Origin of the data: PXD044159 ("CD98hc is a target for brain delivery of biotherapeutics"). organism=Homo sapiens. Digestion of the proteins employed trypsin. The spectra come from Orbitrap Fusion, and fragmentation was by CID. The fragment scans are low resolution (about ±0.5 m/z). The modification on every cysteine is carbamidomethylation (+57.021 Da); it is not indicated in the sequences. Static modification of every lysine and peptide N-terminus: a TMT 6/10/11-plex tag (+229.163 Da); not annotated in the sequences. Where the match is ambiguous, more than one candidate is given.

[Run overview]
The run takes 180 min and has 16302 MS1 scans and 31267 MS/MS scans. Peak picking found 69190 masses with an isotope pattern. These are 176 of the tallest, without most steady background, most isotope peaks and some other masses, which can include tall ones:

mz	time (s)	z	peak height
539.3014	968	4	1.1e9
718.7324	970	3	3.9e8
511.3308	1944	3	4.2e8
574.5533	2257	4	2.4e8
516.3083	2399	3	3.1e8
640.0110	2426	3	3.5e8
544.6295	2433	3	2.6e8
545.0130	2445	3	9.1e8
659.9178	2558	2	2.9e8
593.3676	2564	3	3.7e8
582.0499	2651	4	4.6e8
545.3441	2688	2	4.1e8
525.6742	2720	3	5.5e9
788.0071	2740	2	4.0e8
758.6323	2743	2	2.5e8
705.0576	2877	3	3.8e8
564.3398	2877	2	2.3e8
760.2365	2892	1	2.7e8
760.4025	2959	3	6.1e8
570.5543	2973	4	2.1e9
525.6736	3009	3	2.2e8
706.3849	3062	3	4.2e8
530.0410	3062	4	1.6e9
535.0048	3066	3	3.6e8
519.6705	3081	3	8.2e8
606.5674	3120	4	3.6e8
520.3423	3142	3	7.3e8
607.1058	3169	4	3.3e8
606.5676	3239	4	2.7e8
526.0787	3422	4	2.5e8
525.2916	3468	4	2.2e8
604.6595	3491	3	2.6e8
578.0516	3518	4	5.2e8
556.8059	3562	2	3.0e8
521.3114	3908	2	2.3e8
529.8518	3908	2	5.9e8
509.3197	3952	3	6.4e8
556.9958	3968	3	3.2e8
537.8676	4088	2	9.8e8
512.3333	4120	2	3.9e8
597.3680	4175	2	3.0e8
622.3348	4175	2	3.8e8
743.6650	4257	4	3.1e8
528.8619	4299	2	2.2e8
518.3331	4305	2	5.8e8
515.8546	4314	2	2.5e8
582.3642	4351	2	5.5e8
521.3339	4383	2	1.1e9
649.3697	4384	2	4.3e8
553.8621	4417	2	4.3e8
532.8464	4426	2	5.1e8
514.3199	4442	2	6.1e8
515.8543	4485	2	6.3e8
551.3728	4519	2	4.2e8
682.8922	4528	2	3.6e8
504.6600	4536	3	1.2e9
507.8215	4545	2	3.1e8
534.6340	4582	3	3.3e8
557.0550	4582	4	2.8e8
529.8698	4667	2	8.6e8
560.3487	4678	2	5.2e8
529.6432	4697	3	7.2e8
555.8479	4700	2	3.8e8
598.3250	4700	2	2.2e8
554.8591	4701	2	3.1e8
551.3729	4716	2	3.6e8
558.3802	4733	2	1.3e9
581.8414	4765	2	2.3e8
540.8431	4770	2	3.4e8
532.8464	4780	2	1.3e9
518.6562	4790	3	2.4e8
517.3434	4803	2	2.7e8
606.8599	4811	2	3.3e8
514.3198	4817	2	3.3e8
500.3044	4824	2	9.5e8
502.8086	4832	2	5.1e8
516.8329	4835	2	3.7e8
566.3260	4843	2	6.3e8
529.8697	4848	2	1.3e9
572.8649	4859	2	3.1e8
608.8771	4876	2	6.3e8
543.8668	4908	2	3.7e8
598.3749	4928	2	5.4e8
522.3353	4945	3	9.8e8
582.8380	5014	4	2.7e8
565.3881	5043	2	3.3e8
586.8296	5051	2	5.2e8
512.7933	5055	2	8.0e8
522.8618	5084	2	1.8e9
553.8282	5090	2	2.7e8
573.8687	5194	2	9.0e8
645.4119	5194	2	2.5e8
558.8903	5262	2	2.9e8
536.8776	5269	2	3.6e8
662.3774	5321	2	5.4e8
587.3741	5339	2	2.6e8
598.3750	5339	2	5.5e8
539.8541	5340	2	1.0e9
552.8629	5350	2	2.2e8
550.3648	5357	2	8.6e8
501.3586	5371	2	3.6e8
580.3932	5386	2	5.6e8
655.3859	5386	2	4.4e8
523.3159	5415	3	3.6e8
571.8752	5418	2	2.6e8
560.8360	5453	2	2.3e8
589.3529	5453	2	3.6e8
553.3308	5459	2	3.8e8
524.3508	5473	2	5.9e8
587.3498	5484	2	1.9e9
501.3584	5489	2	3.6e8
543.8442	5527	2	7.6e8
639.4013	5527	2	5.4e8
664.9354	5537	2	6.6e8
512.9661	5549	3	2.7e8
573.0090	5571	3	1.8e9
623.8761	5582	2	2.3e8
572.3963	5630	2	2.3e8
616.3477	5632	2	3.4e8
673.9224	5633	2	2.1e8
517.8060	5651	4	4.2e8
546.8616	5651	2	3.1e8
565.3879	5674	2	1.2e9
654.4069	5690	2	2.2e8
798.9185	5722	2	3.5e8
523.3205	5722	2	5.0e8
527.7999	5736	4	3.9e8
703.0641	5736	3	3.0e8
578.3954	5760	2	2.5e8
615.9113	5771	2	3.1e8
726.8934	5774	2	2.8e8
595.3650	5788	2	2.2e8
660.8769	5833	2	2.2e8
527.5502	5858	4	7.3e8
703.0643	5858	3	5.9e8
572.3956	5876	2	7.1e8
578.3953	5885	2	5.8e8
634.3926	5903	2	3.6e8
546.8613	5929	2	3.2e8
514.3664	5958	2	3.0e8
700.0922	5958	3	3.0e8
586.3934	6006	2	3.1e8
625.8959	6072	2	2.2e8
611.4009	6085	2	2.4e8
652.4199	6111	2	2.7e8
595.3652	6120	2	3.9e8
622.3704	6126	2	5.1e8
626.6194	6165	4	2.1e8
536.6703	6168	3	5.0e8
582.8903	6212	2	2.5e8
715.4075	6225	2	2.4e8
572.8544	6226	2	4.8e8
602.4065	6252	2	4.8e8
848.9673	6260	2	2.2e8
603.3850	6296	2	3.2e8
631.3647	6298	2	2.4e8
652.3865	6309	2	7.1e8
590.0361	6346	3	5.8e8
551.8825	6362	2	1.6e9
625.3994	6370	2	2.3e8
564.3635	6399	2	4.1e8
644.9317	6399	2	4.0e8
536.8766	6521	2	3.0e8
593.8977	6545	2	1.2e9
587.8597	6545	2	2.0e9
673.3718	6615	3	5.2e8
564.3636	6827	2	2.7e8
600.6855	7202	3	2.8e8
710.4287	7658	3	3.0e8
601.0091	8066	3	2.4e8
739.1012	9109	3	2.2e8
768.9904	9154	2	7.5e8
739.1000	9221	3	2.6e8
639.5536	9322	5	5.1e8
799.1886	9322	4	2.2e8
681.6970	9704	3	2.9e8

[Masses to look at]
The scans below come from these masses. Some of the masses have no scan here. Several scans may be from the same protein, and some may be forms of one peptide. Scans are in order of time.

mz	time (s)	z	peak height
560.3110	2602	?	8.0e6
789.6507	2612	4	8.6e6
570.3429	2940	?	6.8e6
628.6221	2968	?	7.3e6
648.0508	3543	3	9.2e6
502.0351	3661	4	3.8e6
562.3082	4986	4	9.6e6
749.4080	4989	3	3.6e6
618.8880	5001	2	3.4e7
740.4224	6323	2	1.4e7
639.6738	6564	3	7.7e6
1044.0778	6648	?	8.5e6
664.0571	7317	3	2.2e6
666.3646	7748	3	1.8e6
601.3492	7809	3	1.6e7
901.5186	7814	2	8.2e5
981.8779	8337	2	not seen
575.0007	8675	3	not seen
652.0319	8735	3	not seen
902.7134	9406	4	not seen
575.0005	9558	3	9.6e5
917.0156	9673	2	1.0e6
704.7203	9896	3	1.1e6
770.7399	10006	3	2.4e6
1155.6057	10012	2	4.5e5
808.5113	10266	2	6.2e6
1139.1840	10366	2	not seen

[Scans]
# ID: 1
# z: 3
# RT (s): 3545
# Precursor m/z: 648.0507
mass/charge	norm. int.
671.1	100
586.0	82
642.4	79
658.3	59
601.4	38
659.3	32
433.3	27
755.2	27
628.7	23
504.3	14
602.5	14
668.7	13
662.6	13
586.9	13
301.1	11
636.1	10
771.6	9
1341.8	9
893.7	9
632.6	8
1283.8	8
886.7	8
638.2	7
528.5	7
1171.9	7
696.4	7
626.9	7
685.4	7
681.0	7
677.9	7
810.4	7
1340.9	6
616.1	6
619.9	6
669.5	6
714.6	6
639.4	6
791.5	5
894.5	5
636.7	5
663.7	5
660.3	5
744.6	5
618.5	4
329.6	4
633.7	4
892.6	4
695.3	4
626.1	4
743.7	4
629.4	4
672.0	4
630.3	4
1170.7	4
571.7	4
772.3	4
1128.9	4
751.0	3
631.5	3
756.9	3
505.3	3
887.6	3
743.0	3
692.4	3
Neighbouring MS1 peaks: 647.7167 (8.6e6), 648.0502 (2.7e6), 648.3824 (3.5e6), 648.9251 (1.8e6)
Peak annotations: none
Likeliest peptide: unknown

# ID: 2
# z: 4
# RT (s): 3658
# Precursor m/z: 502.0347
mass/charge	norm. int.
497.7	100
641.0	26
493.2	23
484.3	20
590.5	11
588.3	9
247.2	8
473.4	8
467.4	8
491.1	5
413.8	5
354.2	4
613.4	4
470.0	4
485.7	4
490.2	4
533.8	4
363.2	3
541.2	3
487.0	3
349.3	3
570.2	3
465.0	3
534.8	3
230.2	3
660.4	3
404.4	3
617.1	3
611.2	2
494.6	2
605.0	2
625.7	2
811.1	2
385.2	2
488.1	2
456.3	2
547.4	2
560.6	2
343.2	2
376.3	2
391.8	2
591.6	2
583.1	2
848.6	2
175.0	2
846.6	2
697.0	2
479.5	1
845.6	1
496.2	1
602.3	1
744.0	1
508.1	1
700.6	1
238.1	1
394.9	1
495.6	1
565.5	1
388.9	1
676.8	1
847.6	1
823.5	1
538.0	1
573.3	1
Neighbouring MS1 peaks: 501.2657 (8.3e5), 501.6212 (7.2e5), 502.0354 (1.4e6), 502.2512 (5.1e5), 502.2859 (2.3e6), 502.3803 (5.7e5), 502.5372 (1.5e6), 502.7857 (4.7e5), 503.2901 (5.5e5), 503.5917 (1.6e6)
Peak annotations: 385.2 [y3]; 404.4 [b2]; 413.8 [b6++]; 484.3 [b3-NH3]; 533.8 [y9++]; 588.3 [b4]; 590.5 [y10++]; 613.4 [y5]; 641.0 [y11++]; 811.1 [b13++]
Likeliest peptide: SSPSHTISRPIPMPIR, confident

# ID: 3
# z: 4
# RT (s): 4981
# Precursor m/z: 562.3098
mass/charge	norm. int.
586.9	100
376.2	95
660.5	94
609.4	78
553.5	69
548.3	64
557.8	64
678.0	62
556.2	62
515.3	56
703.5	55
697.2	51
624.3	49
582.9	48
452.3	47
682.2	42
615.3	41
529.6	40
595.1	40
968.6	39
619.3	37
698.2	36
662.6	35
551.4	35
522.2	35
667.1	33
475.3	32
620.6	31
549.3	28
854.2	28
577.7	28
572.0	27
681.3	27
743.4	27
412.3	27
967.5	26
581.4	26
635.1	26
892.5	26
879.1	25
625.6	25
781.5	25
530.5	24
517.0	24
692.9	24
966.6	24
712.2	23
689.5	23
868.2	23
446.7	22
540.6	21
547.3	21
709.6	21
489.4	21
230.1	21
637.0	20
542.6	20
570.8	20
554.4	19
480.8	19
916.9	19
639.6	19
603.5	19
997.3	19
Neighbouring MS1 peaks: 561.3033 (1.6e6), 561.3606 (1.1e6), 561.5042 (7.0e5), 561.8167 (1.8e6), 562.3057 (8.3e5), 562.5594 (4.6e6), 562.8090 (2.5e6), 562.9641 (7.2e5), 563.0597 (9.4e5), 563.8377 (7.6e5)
Peak annotations: 376.2 [y1]; 412.3 [y5++]; 452.3 [y10+++]; 475.3 [b11+++]; 480.8 [y6++]; 489.4 [y2]; 515.3 [b7++]; 557.8 [parent-H2O++++]; 581.4 [b3]; 603.5 [y3]; 609.4 [y9++]; 660.5 [y4]; 678.0 [y10++]; 682.2 [b4]; 712.2 [b11++]; 892.5 [b6]
Likeliest peptide: MGYTPLHVASHYGNIK, confident

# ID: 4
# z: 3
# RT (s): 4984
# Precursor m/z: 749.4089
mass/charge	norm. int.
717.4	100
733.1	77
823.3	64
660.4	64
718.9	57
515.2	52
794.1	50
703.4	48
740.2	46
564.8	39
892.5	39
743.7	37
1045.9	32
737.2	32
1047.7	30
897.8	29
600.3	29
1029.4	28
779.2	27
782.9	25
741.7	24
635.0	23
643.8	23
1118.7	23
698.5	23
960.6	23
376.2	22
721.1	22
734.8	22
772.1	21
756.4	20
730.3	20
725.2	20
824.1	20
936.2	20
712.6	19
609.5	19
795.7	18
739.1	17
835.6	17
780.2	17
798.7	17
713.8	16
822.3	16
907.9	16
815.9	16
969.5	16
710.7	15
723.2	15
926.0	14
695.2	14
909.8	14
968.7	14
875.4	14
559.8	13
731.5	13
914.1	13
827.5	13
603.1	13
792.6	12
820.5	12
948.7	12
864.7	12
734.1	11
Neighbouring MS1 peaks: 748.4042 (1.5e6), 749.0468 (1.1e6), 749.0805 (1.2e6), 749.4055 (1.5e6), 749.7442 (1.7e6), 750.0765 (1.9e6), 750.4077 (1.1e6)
The same neutral mass as scan 3, in a different charge state and at about the same time. Shared peaks include scan 3's b6, b7++, b11++, y1, y4 and y9++.
Peak annotations: 376.2 [y1]; 515.2 [b7++]; 559.8 [y8++]; 564.8 [b8++]; 600.3 [b9++ or y9-H2O++]; 609.5 [y9++]; 643.8 [b10++]; 660.4 [y4]; 703.4 [b11-H2O++]; 712.6 [b11++]; 743.7 [parent-H2O+++]; 782.9 [y12++]; 794.1 [b12++]; 822.3 [b13++]; 823.3 [y5]; 892.5 [b6]; 936.2 [b15++]; 960.6 [y6]; 1029.4 [b7]; 1047.7 [y7]; 1118.7 [y8]
Likeliest peptide: MGYTPLHVASHYGNIK, confident

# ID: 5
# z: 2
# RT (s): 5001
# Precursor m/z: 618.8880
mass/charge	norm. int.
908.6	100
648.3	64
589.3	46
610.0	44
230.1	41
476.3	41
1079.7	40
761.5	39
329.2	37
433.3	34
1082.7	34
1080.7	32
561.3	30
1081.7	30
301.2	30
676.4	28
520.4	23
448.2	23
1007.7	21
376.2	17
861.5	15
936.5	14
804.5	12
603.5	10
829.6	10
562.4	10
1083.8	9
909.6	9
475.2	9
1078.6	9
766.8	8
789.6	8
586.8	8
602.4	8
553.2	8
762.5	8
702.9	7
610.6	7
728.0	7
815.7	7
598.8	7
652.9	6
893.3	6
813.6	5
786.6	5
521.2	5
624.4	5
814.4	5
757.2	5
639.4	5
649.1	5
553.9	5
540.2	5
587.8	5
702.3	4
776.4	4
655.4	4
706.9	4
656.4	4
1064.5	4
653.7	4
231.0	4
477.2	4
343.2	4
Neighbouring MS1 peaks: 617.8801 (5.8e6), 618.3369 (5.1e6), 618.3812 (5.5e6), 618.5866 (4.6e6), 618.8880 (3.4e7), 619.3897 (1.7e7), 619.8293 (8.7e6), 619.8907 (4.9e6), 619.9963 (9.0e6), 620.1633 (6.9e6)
Peak annotations: 301.2 [a1]; 329.2 [b1]; 376.2 [y1]; 433.3 [y2]; 448.2 [a2]; 476.3 [b2]; 477.2 [b2 13C]; 561.3 [y3 or a3]; 589.3 [b3]; 610.0 [parent-H2O++]; 648.3 [y4]; 676.4 [b4]; 761.5 [y5]; 762.5 [y5 13C]; 804.5 [b5]; 861.5 [b6]; 908.6 [y6]; 909.6 [y6 13C]
Likeliest peptide: VFLSQGK, probable

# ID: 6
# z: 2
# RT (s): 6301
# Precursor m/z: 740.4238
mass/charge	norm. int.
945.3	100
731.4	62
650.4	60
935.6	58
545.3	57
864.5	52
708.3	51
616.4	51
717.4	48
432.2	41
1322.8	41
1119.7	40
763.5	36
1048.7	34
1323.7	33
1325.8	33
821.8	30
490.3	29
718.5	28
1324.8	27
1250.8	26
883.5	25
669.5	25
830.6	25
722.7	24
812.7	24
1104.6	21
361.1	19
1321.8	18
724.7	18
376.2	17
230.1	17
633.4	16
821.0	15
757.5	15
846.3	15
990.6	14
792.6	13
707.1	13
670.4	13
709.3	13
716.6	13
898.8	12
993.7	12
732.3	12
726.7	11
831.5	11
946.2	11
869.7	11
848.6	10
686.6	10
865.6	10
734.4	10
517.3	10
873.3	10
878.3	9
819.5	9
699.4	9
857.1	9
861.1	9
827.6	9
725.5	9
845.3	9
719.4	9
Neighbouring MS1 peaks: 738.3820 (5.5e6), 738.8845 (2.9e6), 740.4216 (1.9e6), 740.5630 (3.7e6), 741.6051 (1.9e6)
Peak annotations: 376.2 [y1]; 432.2 [b2]; 490.3 [y3]; 545.3 [b3]; 616.4 [b4]; 633.4 [y4-NH3]; 650.4 [y4]; 717.4 [b5]; 718.5 [b5 13C]; 731.4 [parent-H2O++]; 763.5 [y5]; 830.6 [b6]; 831.5 [b6 13C]; 864.5 [y6]; 865.6 [y6 13C]; 935.6 [y7]; 990.6 [b7]; 1048.7 [y8]; 1104.6 [b9]; 1119.7 [y9]
Likeliest peptide: MALATLCGGK, confident

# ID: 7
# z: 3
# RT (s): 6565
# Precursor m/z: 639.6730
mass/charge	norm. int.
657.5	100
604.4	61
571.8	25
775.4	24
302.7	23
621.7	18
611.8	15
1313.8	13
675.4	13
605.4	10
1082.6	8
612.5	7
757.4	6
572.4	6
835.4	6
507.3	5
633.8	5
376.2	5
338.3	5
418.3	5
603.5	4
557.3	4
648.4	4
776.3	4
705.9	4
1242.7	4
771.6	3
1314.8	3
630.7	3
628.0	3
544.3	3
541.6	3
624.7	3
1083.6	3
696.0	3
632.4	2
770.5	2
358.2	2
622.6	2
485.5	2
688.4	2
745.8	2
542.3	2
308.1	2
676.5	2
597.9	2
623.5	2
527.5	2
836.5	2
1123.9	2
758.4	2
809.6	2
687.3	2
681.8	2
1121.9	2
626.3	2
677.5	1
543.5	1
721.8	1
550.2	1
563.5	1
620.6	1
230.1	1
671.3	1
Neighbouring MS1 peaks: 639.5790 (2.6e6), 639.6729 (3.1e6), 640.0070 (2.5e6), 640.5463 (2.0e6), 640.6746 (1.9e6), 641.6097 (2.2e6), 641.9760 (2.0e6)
Peak annotations: 302.7 [y3++]; 338.3 [y4++]; 376.2 [y1]; 418.3 [y5++]; 485.5 [b7++]; 507.3 [y2]; 544.3 [b2]; 571.8 [y8++]; 604.4 [y3]; 605.4 [y3 13C]; 621.7 [b9++]; 633.8 [parent-H2O+++]; 648.4 [b10-H2O++]; 657.5 [b10++]; 675.4 [y4]; 676.5 [y4 13C]; 688.4 [b4]; 705.9 [b11++]; 757.4 [b5-H2O]; 758.4 [b5-H2O 13C]; 775.4 [b5]; 776.3 [b5 13C]; 835.4 [y5]; 836.5 [y5 13C]; 1082.6 [b8]; 1083.6 [b8 13C]; 1242.7 [b9]; 1313.8 [b10]; 1314.8 [b10 13C]
Likeliest peptide: QWSGSPPICAPMK, confident

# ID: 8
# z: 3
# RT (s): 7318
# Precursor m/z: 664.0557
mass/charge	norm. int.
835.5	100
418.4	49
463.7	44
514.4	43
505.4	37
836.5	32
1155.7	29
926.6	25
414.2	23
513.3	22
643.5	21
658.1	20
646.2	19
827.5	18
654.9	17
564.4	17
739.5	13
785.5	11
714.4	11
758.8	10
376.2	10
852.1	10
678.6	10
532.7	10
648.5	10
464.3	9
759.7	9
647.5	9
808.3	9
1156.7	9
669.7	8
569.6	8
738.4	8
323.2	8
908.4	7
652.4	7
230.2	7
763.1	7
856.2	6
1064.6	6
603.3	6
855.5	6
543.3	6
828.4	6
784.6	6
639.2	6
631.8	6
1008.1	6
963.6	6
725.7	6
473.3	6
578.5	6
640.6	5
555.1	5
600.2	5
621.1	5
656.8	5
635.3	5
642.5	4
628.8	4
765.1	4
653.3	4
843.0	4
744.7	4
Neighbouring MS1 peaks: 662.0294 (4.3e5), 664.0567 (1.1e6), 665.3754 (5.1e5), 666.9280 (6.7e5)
Peak annotations: 414.2 [b2]; 418.4 [y8++]; 505.4 [b8-H2O++]; 513.3 [y5 or b3]; 514.4 [b8++]; 532.7 [y10++]; 569.6 [b9-H2O++]; 578.5 [b9++]; 600.2 [b4]; 658.1 [parent-H2O+++]; 714.4 [b5]; 738.4 [y7]; 739.5 [y14++ or b12++]; 827.5 [b6]; 828.4 [b6 13C]; 835.5 [y8]; 836.5 [y8 13C]; 843.0 [b15-H2O++]; 852.1 [b15++]; 926.6 [b7]; 963.6 [y9]; 1064.6 [y10]; 1155.7 [b9]; 1156.7 [b9 13C]
Likeliest peptide: IAVSNIVTQPPQPGAIR, confident

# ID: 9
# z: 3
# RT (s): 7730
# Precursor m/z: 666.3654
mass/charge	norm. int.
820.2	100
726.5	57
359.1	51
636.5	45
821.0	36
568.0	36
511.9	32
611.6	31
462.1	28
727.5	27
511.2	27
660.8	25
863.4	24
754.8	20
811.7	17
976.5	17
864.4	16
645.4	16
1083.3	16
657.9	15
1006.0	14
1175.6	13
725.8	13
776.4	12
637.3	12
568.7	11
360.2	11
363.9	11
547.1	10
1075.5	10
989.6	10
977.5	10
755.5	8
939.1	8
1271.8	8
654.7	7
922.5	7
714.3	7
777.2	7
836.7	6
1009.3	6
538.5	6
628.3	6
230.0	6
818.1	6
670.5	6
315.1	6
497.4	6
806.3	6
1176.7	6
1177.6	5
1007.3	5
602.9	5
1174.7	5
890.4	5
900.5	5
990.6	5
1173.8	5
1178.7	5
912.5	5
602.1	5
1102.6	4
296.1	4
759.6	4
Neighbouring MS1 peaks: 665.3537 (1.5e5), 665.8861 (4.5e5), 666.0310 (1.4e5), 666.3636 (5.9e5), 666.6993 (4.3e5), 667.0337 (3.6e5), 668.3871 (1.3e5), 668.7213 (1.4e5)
Peak annotations: 359.1 [y3]; 360.2 [y3 13C]; 363.9 [b4++]; 462.1 [b6++]; 538.5 [y10++]; 568.0 [b8++]; 611.6 [b9++]; 636.5 [y12++]; 725.8 [b11++]; 726.5 [b4]; 727.5 [b4 13C]; 754.8 [b12++]; 776.4 [y7]; 777.2 [y7 13C]; 820.2 [b13++]; 863.4 [y8]; 864.4 [y8 13C]; 912.5 [b15++]; 922.5 [b6]; 976.5 [y9]; 977.5 [y9 13C]; 1075.5 [y10]; 1174.7 [y11]; 1271.8 [y12]
Likeliest peptide: VHFLPVVISDNGMPSR, confident

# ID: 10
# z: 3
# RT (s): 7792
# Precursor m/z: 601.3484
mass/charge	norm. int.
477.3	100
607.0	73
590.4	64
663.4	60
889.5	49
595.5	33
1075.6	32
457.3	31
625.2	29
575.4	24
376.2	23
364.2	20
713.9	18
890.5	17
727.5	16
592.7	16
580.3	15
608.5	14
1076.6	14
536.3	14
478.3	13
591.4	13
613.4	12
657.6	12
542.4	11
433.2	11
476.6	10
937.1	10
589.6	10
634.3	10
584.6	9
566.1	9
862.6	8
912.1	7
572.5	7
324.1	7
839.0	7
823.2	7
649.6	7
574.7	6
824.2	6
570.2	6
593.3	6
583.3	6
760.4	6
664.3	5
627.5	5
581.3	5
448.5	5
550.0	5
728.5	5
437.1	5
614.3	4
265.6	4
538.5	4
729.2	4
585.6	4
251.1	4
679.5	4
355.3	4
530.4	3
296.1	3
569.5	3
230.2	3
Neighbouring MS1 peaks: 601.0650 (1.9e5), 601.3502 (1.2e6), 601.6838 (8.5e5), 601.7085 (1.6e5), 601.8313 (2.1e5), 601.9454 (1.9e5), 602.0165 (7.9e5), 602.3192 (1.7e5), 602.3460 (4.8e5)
Peak annotations: 364.2 [y4++]; 376.2 [y1]; 457.3 [y5++]; 477.3 [y2]; 478.3 [y2 13C]; 538.5 [b7++]; 572.5 [y3-H2O]; 590.4 [y3]; 591.4 [y3 13C]; 607.0 [b8++]; 613.4 [b4]; 614.3 [b4 13C]; 663.4 [b9++]; 713.9 [b10++]; 727.5 [y4]; 728.5 [y4 13C]; 760.4 [b5]; 889.5 [b6]; 890.5 [b6 13C]; 1075.6 [b7]; 1076.6 [b7 13C]
Likeliest peptide: VNAVFEWHITK, confident

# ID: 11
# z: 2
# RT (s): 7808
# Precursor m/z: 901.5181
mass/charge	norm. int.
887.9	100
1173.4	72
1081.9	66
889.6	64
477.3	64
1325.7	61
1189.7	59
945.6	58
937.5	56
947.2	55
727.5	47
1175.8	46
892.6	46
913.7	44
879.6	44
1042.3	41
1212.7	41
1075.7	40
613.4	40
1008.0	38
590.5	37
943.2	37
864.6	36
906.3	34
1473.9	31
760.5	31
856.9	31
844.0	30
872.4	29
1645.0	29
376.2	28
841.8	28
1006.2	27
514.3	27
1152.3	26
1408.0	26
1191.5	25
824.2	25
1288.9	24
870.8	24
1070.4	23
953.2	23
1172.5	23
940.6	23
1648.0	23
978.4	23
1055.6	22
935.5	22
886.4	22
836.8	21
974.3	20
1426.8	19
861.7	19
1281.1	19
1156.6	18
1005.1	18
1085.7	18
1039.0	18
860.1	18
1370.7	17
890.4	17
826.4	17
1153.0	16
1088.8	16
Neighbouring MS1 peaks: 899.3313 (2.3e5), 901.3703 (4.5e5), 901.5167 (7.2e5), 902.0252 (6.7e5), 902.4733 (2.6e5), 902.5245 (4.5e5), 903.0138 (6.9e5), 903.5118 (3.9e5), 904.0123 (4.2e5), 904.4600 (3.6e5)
Same neutral mass as scan 10, at another charge and at about the same time. The peaks in common include that scan's b4, b5, b6, b7, y1, y2, y3 and y4.
Peak annotations: 376.2 [y1]; 477.3 [y2]; 514.3 [b3]; 590.5 [y3]; 613.4 [b4]; 727.5 [y4]; 760.5 [b5]; 889.6 [b6]; 892.6 [parent-H2O++]; 913.7 [y5]; 1075.7 [b7]; 1189.7 [y7]; 1212.7 [b8]; 1288.9 [y8]; 1325.7 [b9]; 1426.8 [b10]; 1473.9 [y10]
Likeliest peptide: VNAVFEWHITK, confident

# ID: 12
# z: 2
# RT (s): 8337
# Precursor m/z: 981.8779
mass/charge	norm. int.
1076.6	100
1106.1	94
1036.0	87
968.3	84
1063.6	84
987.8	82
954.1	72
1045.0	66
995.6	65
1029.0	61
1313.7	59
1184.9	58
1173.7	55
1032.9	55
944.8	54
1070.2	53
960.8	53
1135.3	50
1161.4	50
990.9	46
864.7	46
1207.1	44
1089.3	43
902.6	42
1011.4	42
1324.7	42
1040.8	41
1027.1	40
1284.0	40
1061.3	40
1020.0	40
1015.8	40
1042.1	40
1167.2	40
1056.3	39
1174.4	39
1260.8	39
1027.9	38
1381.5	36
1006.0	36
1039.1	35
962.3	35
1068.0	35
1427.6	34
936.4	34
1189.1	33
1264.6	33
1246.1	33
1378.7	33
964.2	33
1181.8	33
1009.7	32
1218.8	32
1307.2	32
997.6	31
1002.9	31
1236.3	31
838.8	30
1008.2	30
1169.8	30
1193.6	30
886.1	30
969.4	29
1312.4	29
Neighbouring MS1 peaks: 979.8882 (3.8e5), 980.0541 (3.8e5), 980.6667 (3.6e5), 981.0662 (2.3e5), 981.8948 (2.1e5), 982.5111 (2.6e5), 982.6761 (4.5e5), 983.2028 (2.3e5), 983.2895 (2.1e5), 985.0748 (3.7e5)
Peak annotations: none
Likeliest peptide: unknown

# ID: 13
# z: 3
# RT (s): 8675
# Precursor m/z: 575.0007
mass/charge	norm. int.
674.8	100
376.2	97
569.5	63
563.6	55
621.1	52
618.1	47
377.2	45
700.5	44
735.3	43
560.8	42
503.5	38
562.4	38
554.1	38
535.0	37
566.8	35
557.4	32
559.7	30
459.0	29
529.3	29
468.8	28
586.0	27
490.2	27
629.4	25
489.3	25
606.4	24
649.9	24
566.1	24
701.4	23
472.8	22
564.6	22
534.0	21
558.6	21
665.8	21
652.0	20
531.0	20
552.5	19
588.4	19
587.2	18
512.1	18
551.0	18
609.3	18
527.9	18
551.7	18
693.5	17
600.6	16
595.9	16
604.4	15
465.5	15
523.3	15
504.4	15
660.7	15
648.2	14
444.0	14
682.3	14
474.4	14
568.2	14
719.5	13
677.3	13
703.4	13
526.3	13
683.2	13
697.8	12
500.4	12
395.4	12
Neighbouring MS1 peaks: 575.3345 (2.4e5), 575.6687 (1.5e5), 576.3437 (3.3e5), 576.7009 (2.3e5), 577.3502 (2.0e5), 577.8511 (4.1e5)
Peak annotations: 376.2 [y1]; 395.4 [y5++]; 468.8 [y6++]; 474.4 [b2]; 489.3 [y2]; 503.5 [b7++]; 560.8 [b8++]; 604.4 [y3]; 618.1 [b9++]; 674.8 [b10++]; 700.5 [b4]; 701.4 [b4 13C]
Likeliest peptide: LMLISM(ox)ANDLK, confident

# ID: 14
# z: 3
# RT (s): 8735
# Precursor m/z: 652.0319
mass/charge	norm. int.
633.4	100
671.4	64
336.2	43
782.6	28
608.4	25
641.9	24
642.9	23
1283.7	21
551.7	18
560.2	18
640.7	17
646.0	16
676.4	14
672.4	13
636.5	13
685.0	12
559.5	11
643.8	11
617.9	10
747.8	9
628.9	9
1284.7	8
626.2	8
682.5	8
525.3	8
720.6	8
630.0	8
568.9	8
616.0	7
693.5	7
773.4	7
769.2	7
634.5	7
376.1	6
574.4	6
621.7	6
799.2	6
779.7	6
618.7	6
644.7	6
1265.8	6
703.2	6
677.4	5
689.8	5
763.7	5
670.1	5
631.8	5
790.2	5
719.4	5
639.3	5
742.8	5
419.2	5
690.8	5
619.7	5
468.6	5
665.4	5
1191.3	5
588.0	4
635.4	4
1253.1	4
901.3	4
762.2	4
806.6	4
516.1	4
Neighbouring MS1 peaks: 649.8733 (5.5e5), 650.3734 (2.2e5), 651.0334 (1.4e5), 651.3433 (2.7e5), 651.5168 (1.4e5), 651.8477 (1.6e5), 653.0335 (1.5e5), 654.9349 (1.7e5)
Peak annotations: 336.2 [y4++]; 376.1 [y1]; 525.3 [b7++ or b3-NH3]; 568.9 [b8++]; 574.4 [y3]; 617.9 [y9-H2O++]; 633.4 [b9-H2O++]; 646.0 [parent-H2O+++]; 671.4 [y4]; 672.4 [y4 13C]; 763.7 [y11++]; 799.2 [y12++]; 1283.7 [b9]; 1284.7 [b9 13C]
Likeliest peptide: QALCYALSFPPTK, confident

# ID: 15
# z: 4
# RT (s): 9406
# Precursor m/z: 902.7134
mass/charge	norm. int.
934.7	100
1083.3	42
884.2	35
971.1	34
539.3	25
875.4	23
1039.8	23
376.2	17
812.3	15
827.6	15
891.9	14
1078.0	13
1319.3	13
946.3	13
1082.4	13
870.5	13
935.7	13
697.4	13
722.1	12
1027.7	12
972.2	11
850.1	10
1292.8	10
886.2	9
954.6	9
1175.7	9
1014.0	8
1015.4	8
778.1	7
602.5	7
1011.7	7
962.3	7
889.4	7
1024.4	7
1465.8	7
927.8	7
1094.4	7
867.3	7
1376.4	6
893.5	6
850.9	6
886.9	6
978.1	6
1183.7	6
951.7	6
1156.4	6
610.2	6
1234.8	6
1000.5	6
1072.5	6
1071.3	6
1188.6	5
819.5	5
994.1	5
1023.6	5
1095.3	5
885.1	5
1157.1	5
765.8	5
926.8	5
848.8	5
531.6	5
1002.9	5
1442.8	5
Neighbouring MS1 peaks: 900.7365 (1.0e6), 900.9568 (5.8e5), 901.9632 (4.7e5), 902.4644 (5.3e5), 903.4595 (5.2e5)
Peak annotations: 376.2 [y1]; 539.3 [y2]; 610.2 [y3]; 697.4 [y4]; 722.1 [y11++]; 778.1 [b12++]; 827.6 [b13++]; 870.5 [y14++]; 875.4 [b14-H2O++ or b14-NH3++]; 884.2 [b14++]; 889.4 [b5-NH3]; 934.7 [b15++]; 971.1 [y6]; 972.2 [y6 13C]; 1039.8 [b17++]; 1082.4 [y7-H2O]; 1083.3 [b18++]; 1442.8 [y11]; 1465.8 [b11-H2O]
Likeliest peptide: RPEFFTFGGNTAVLTPLSPSASENCSAYK as its M+1 isotope, likely / RPEFFTFGGN(deam)TAVLTPLSPSASENCSAYK, unlikely

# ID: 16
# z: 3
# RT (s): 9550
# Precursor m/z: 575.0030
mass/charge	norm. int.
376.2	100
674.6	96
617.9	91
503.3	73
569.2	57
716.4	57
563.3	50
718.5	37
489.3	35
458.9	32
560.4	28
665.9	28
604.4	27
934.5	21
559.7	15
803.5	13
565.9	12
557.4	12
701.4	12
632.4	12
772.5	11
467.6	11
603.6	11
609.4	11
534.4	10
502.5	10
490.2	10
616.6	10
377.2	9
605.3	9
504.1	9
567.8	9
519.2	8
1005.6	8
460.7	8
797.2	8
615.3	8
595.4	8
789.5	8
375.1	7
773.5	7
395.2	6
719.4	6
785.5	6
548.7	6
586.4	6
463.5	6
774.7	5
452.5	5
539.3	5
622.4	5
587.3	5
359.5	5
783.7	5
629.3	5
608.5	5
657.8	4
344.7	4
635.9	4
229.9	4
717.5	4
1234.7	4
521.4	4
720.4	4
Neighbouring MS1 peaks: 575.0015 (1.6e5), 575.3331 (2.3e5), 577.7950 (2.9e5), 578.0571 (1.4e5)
The same precursor as scan 13, but 15 min later. A modification may sit on another residue here, which would move the fragments between the two sites. The peaks in common include scan 13's b7++, b8++, b10++, y1, y2, y3 and y5++.
Peak annotations: 376.2 [y1]; 377.2 [y1 13C]; 395.2 [y5++]; 458.9 [b6-H2O++]; 460.7 [y6++]; 467.6 [b6++]; 489.3 [y2]; 490.2 [y2 13C]; 503.3 [b7++]; 560.4 [b8++]; 569.2 [parent-H2O+++]; 586.4 [y3-H2O]; 604.4 [y3]; 605.3 [y3 13C]; 608.5 [y9-H2O++]; 674.6 [b10++]; 701.4 [y4-NH3]; 716.4 [b4]; 717.5 [b4 13C]; 718.5 [y4]; 719.4 [y4 13C]; 772.5 [y5-NH3]; 773.5 [y5-NH3 13C]; 785.5 [b5-H2O]; 789.5 [y5]; 803.5 [b5]; 934.5 [b6]; 1005.6 [b7]; 1234.7 [b9]
Likeliest peptide: LM(ox)LISMANDLK, confident

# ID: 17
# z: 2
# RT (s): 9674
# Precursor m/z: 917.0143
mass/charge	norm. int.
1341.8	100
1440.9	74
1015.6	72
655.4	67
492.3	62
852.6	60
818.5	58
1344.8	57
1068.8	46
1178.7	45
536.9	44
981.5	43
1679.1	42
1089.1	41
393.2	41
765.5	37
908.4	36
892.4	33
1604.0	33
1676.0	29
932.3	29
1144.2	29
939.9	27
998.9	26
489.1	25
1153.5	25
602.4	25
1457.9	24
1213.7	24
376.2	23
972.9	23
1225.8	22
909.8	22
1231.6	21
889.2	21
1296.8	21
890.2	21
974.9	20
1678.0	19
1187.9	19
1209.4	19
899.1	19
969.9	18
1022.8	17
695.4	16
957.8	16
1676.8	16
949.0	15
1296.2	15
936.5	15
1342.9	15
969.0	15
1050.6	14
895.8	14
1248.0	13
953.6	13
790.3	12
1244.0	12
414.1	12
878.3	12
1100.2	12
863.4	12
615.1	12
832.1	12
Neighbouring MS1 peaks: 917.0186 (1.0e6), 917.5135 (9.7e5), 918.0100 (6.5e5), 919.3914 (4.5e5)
Peak annotations: 376.2 [y1]; 393.2 [b1]; 492.3 [b2]; 602.4 [y3]; 655.4 [b3]; 765.5 [y4]; 818.5 [b4]; 852.6 [y5]; 908.4 [parent-H2O++]; 981.5 [b5]; 1015.6 [y6]; 1050.6 [b6-H2O]; 1068.8 [b6]; 1178.7 [y7]; 1213.7 [b7-H2O]; 1231.6 [b7]; 1341.8 [y8]; 1342.9 [y8 13C]; 1344.8 [b8]; 1440.9 [y9]; 1457.9 [b9]
Likeliest peptide: YVYYYSYLLK, confident

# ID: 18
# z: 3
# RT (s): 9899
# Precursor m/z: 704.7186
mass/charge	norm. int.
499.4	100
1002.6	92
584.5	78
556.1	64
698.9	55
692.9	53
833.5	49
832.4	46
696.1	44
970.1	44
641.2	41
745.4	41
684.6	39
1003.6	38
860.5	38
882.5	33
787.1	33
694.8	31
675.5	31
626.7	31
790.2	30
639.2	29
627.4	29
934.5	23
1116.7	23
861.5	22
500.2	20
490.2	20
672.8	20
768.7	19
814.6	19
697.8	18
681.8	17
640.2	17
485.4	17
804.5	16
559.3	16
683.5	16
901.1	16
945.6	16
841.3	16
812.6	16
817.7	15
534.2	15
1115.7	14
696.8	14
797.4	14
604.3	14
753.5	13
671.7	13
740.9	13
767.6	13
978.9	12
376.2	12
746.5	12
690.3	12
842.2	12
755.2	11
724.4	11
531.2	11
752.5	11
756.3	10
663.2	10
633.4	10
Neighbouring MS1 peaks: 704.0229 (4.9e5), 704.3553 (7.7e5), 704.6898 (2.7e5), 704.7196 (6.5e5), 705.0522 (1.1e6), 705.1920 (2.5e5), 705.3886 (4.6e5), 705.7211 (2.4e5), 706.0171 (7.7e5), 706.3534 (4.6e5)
Peak annotations: 499.4 [b7++]; 531.2 [b3]; 556.1 [b8++]; 559.3 [y5]; 584.5 [b9++]; 626.7 [y11++]; 641.2 [b10++]; 684.6 [b11++]; 698.9 [parent-H2O+++]; 745.4 [y6]; 746.5 [y6 13C]; 832.4 [y7]; 841.3 [y15++]; 860.5 [b6]; 861.5 [b6 13C]; 945.6 [y8]; 1002.6 [y9]; 1003.6 [y9 13C]; 1115.7 [y10]
Likeliest peptide: MAVISEHLGLSWAELAR, confident

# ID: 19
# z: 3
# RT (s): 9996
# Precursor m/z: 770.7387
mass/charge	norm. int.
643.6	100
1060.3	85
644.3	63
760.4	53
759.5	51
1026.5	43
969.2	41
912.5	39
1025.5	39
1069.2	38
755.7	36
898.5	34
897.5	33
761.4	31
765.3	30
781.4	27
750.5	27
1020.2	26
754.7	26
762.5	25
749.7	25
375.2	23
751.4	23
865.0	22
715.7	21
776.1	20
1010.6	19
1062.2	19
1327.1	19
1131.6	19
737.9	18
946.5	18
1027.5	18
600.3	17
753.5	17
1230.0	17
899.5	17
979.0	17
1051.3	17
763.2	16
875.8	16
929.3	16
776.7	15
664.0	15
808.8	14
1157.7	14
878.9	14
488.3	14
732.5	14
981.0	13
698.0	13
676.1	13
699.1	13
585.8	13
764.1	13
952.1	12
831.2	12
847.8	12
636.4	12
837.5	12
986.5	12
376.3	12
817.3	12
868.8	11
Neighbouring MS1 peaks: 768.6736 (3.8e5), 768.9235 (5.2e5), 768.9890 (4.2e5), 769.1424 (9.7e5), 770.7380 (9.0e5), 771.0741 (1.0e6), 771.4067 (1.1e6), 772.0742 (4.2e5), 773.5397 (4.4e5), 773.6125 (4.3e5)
Peak annotations: 375.2 [y3]; 488.3 [y4]; 600.3 [b4]; 643.6 [b10++]; 732.5 [y6-H2O or a5]; 750.5 [y6]; 760.4 [b5]; 761.4 [b5 13C]; 776.1 [y13++]; 781.4 [b12++]; 897.5 [y7]; 1025.5 [y8]
Likeliest peptide: LTGVCPQSNVQFDFLTVR, probable

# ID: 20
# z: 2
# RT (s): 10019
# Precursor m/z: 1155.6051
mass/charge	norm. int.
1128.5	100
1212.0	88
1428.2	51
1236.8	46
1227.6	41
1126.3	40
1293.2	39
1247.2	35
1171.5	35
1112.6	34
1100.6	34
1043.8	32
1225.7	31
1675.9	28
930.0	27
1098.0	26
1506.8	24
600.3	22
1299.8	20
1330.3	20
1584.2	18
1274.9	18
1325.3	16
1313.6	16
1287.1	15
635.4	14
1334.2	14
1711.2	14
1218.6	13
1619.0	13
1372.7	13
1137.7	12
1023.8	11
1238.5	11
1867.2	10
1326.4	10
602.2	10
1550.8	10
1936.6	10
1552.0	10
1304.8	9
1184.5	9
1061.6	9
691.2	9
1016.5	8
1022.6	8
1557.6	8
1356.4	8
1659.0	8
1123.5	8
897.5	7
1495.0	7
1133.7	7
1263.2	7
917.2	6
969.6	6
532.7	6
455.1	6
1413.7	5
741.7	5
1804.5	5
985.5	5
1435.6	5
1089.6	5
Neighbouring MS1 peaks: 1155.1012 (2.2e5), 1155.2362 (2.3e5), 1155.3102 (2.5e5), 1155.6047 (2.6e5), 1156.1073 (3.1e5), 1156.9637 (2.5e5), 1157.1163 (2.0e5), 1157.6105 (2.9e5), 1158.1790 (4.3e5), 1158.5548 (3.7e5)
Peak annotations: 600.3 [b4]; 635.4 [y5]; 897.5 [y7]; 985.5 [b7]; 1238.5 [y10]; 1413.7 [b11]; 1435.6 [y12-H2O]; 1550.8 [y13]; 1552.0 [y13 13C]; 1675.9 [b13]
Likeliest peptide: LTGVCPQSNVQFDFLTVR, probable

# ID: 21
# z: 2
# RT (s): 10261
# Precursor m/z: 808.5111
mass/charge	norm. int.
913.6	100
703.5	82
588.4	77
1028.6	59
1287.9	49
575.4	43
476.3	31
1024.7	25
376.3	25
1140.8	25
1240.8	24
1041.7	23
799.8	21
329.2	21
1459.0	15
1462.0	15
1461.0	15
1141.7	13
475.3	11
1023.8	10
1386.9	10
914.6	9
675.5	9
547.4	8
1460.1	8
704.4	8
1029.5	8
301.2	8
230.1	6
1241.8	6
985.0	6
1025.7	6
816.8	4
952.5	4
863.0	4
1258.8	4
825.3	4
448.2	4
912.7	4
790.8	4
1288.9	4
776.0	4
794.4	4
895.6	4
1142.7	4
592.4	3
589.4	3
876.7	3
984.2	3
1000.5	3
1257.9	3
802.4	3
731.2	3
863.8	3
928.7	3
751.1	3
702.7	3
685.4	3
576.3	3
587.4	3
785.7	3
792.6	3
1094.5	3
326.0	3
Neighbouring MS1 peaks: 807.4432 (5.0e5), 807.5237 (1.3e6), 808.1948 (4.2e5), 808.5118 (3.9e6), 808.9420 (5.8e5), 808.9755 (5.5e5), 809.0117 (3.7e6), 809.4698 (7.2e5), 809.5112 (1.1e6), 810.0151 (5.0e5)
Peak annotations: 301.2 [a1]; 329.2 [b1]; 376.3 [y1]; 475.3 [y2]; 476.3 [b2]; 547.4 [a3]; 575.4 [b3]; 576.3 [b3 13C]; 588.4 [y3]; 589.4 [y3 13C]; 675.5 [a4]; 703.5 [y4 or b4]; 799.8 [parent-H2O++]; 913.6 [y6]; 914.6 [y6 13C]; 1024.7 [y7-NH3]; 1025.7 [y7-NH3 13C]; 1028.6 [b7]; 1029.5 [b7 13C]; 1041.7 [y7]; 1140.8 [y8]; 1141.7 [b8]; 1142.7 [b8 13C]; 1240.8 [b9]; 1241.8 [b9 13C]; 1287.9 [y9]; 1288.9 [y9 13C]
Likeliest peptide: VFVQPLDLVK, confident

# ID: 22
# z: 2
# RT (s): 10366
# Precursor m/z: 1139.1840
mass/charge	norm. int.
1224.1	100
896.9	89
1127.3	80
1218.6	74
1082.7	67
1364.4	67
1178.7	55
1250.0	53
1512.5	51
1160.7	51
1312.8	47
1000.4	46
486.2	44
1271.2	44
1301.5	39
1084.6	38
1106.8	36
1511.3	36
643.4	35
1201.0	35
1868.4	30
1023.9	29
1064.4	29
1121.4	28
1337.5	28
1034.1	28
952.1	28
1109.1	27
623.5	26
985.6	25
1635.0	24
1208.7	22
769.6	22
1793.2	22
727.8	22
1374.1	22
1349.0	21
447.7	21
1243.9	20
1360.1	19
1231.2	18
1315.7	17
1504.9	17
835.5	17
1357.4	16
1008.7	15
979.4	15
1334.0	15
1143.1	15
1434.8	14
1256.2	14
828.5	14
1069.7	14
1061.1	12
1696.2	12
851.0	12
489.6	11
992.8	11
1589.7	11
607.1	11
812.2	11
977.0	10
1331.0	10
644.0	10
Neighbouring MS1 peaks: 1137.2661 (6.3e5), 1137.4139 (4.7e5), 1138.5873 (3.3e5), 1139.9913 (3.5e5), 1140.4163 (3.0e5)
Peak annotations: 486.2 [b2]; 643.4 [y4]; 896.9 [y16++]; 1069.7 [y8]; 1121.4 [b9]; 1208.7 [b10]; 1243.9 [y10]; 1331.0 [y11]; 1434.8 [b12]; 1635.0 [b14]
Likeliest peptide: QQPPLGPSSSLLSLPGLK, confident

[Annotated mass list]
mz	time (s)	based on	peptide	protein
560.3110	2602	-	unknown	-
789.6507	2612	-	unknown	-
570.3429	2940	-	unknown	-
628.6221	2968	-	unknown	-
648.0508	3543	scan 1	unknown	-
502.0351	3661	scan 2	SSPSHTISRPIPMPIR	DTNA
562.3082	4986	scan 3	MGYTPLHVASHYGNIK	ANK1
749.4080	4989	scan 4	MGYTPLHVASHYGNIK	ANK1
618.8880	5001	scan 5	VFLSQGK	ABCA8
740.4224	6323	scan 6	MALATLCGGK	DTNA
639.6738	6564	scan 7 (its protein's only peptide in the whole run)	QWSGSPPICAPMK	SRPX2 (rests on one peptide)
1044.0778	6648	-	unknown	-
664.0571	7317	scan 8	IAVSNIVTQPPQPGAIR	TRAPPC8
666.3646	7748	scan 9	VHFLPVVISDNGMPSR	CDH5
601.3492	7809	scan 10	VNAVFEWHITK	HSD17B4
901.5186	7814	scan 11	VNAVFEWHITK	HSD17B4
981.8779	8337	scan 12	unknown	-
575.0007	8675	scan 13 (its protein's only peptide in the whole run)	LMLISM(ox)ANDLK	DHRS7 (rests on one peptide)
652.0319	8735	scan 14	QALCYALSFPPTK	ARHGEF17
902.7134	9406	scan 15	RPEFFTFGGNTAVLTPLSPSASENCSAYK as its M+1 isotope (uncertain)	TRAPPC8, if the peptide is right
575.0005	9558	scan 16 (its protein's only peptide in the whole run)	LM(ox)LISMANDLK	DHRS7 (rests on one peptide)
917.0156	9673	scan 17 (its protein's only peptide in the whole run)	YVYYYSYLLK	PTEN (rests on one peptide)
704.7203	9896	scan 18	MAVISEHLGLSWAELAR	ANK1
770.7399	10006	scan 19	LTGVCPQSNVQFDFLTVR	ABCA8
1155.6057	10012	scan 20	LTGVCPQSNVQFDFLTVR	ABCA8
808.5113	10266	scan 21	VFVQPLDLVK	SLC25A11
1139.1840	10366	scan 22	QQPPLGPSSSLLSLPGLK	TBC1D10B

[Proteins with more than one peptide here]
- Scans 2 and 6: 2 peptides of Dystrobrevin alpha (DTNA, Q9Y4J8). These scans cover residues 134-143 and 563-578 of its 743 residues.
- Scans 3, 4 and 18: 2 peptides of Ankyrin-1 (ANK1, P16157). These scans cover residues 700-715 and 1407-1423 of its 1881 residues.
- Scans 5, 19 and 20: 2 peptides of ABC-type organic anion transporter ABCA8 (ABCA8, O94911). These scans cover residues 559-576 and 686-692 of its 1621 residues.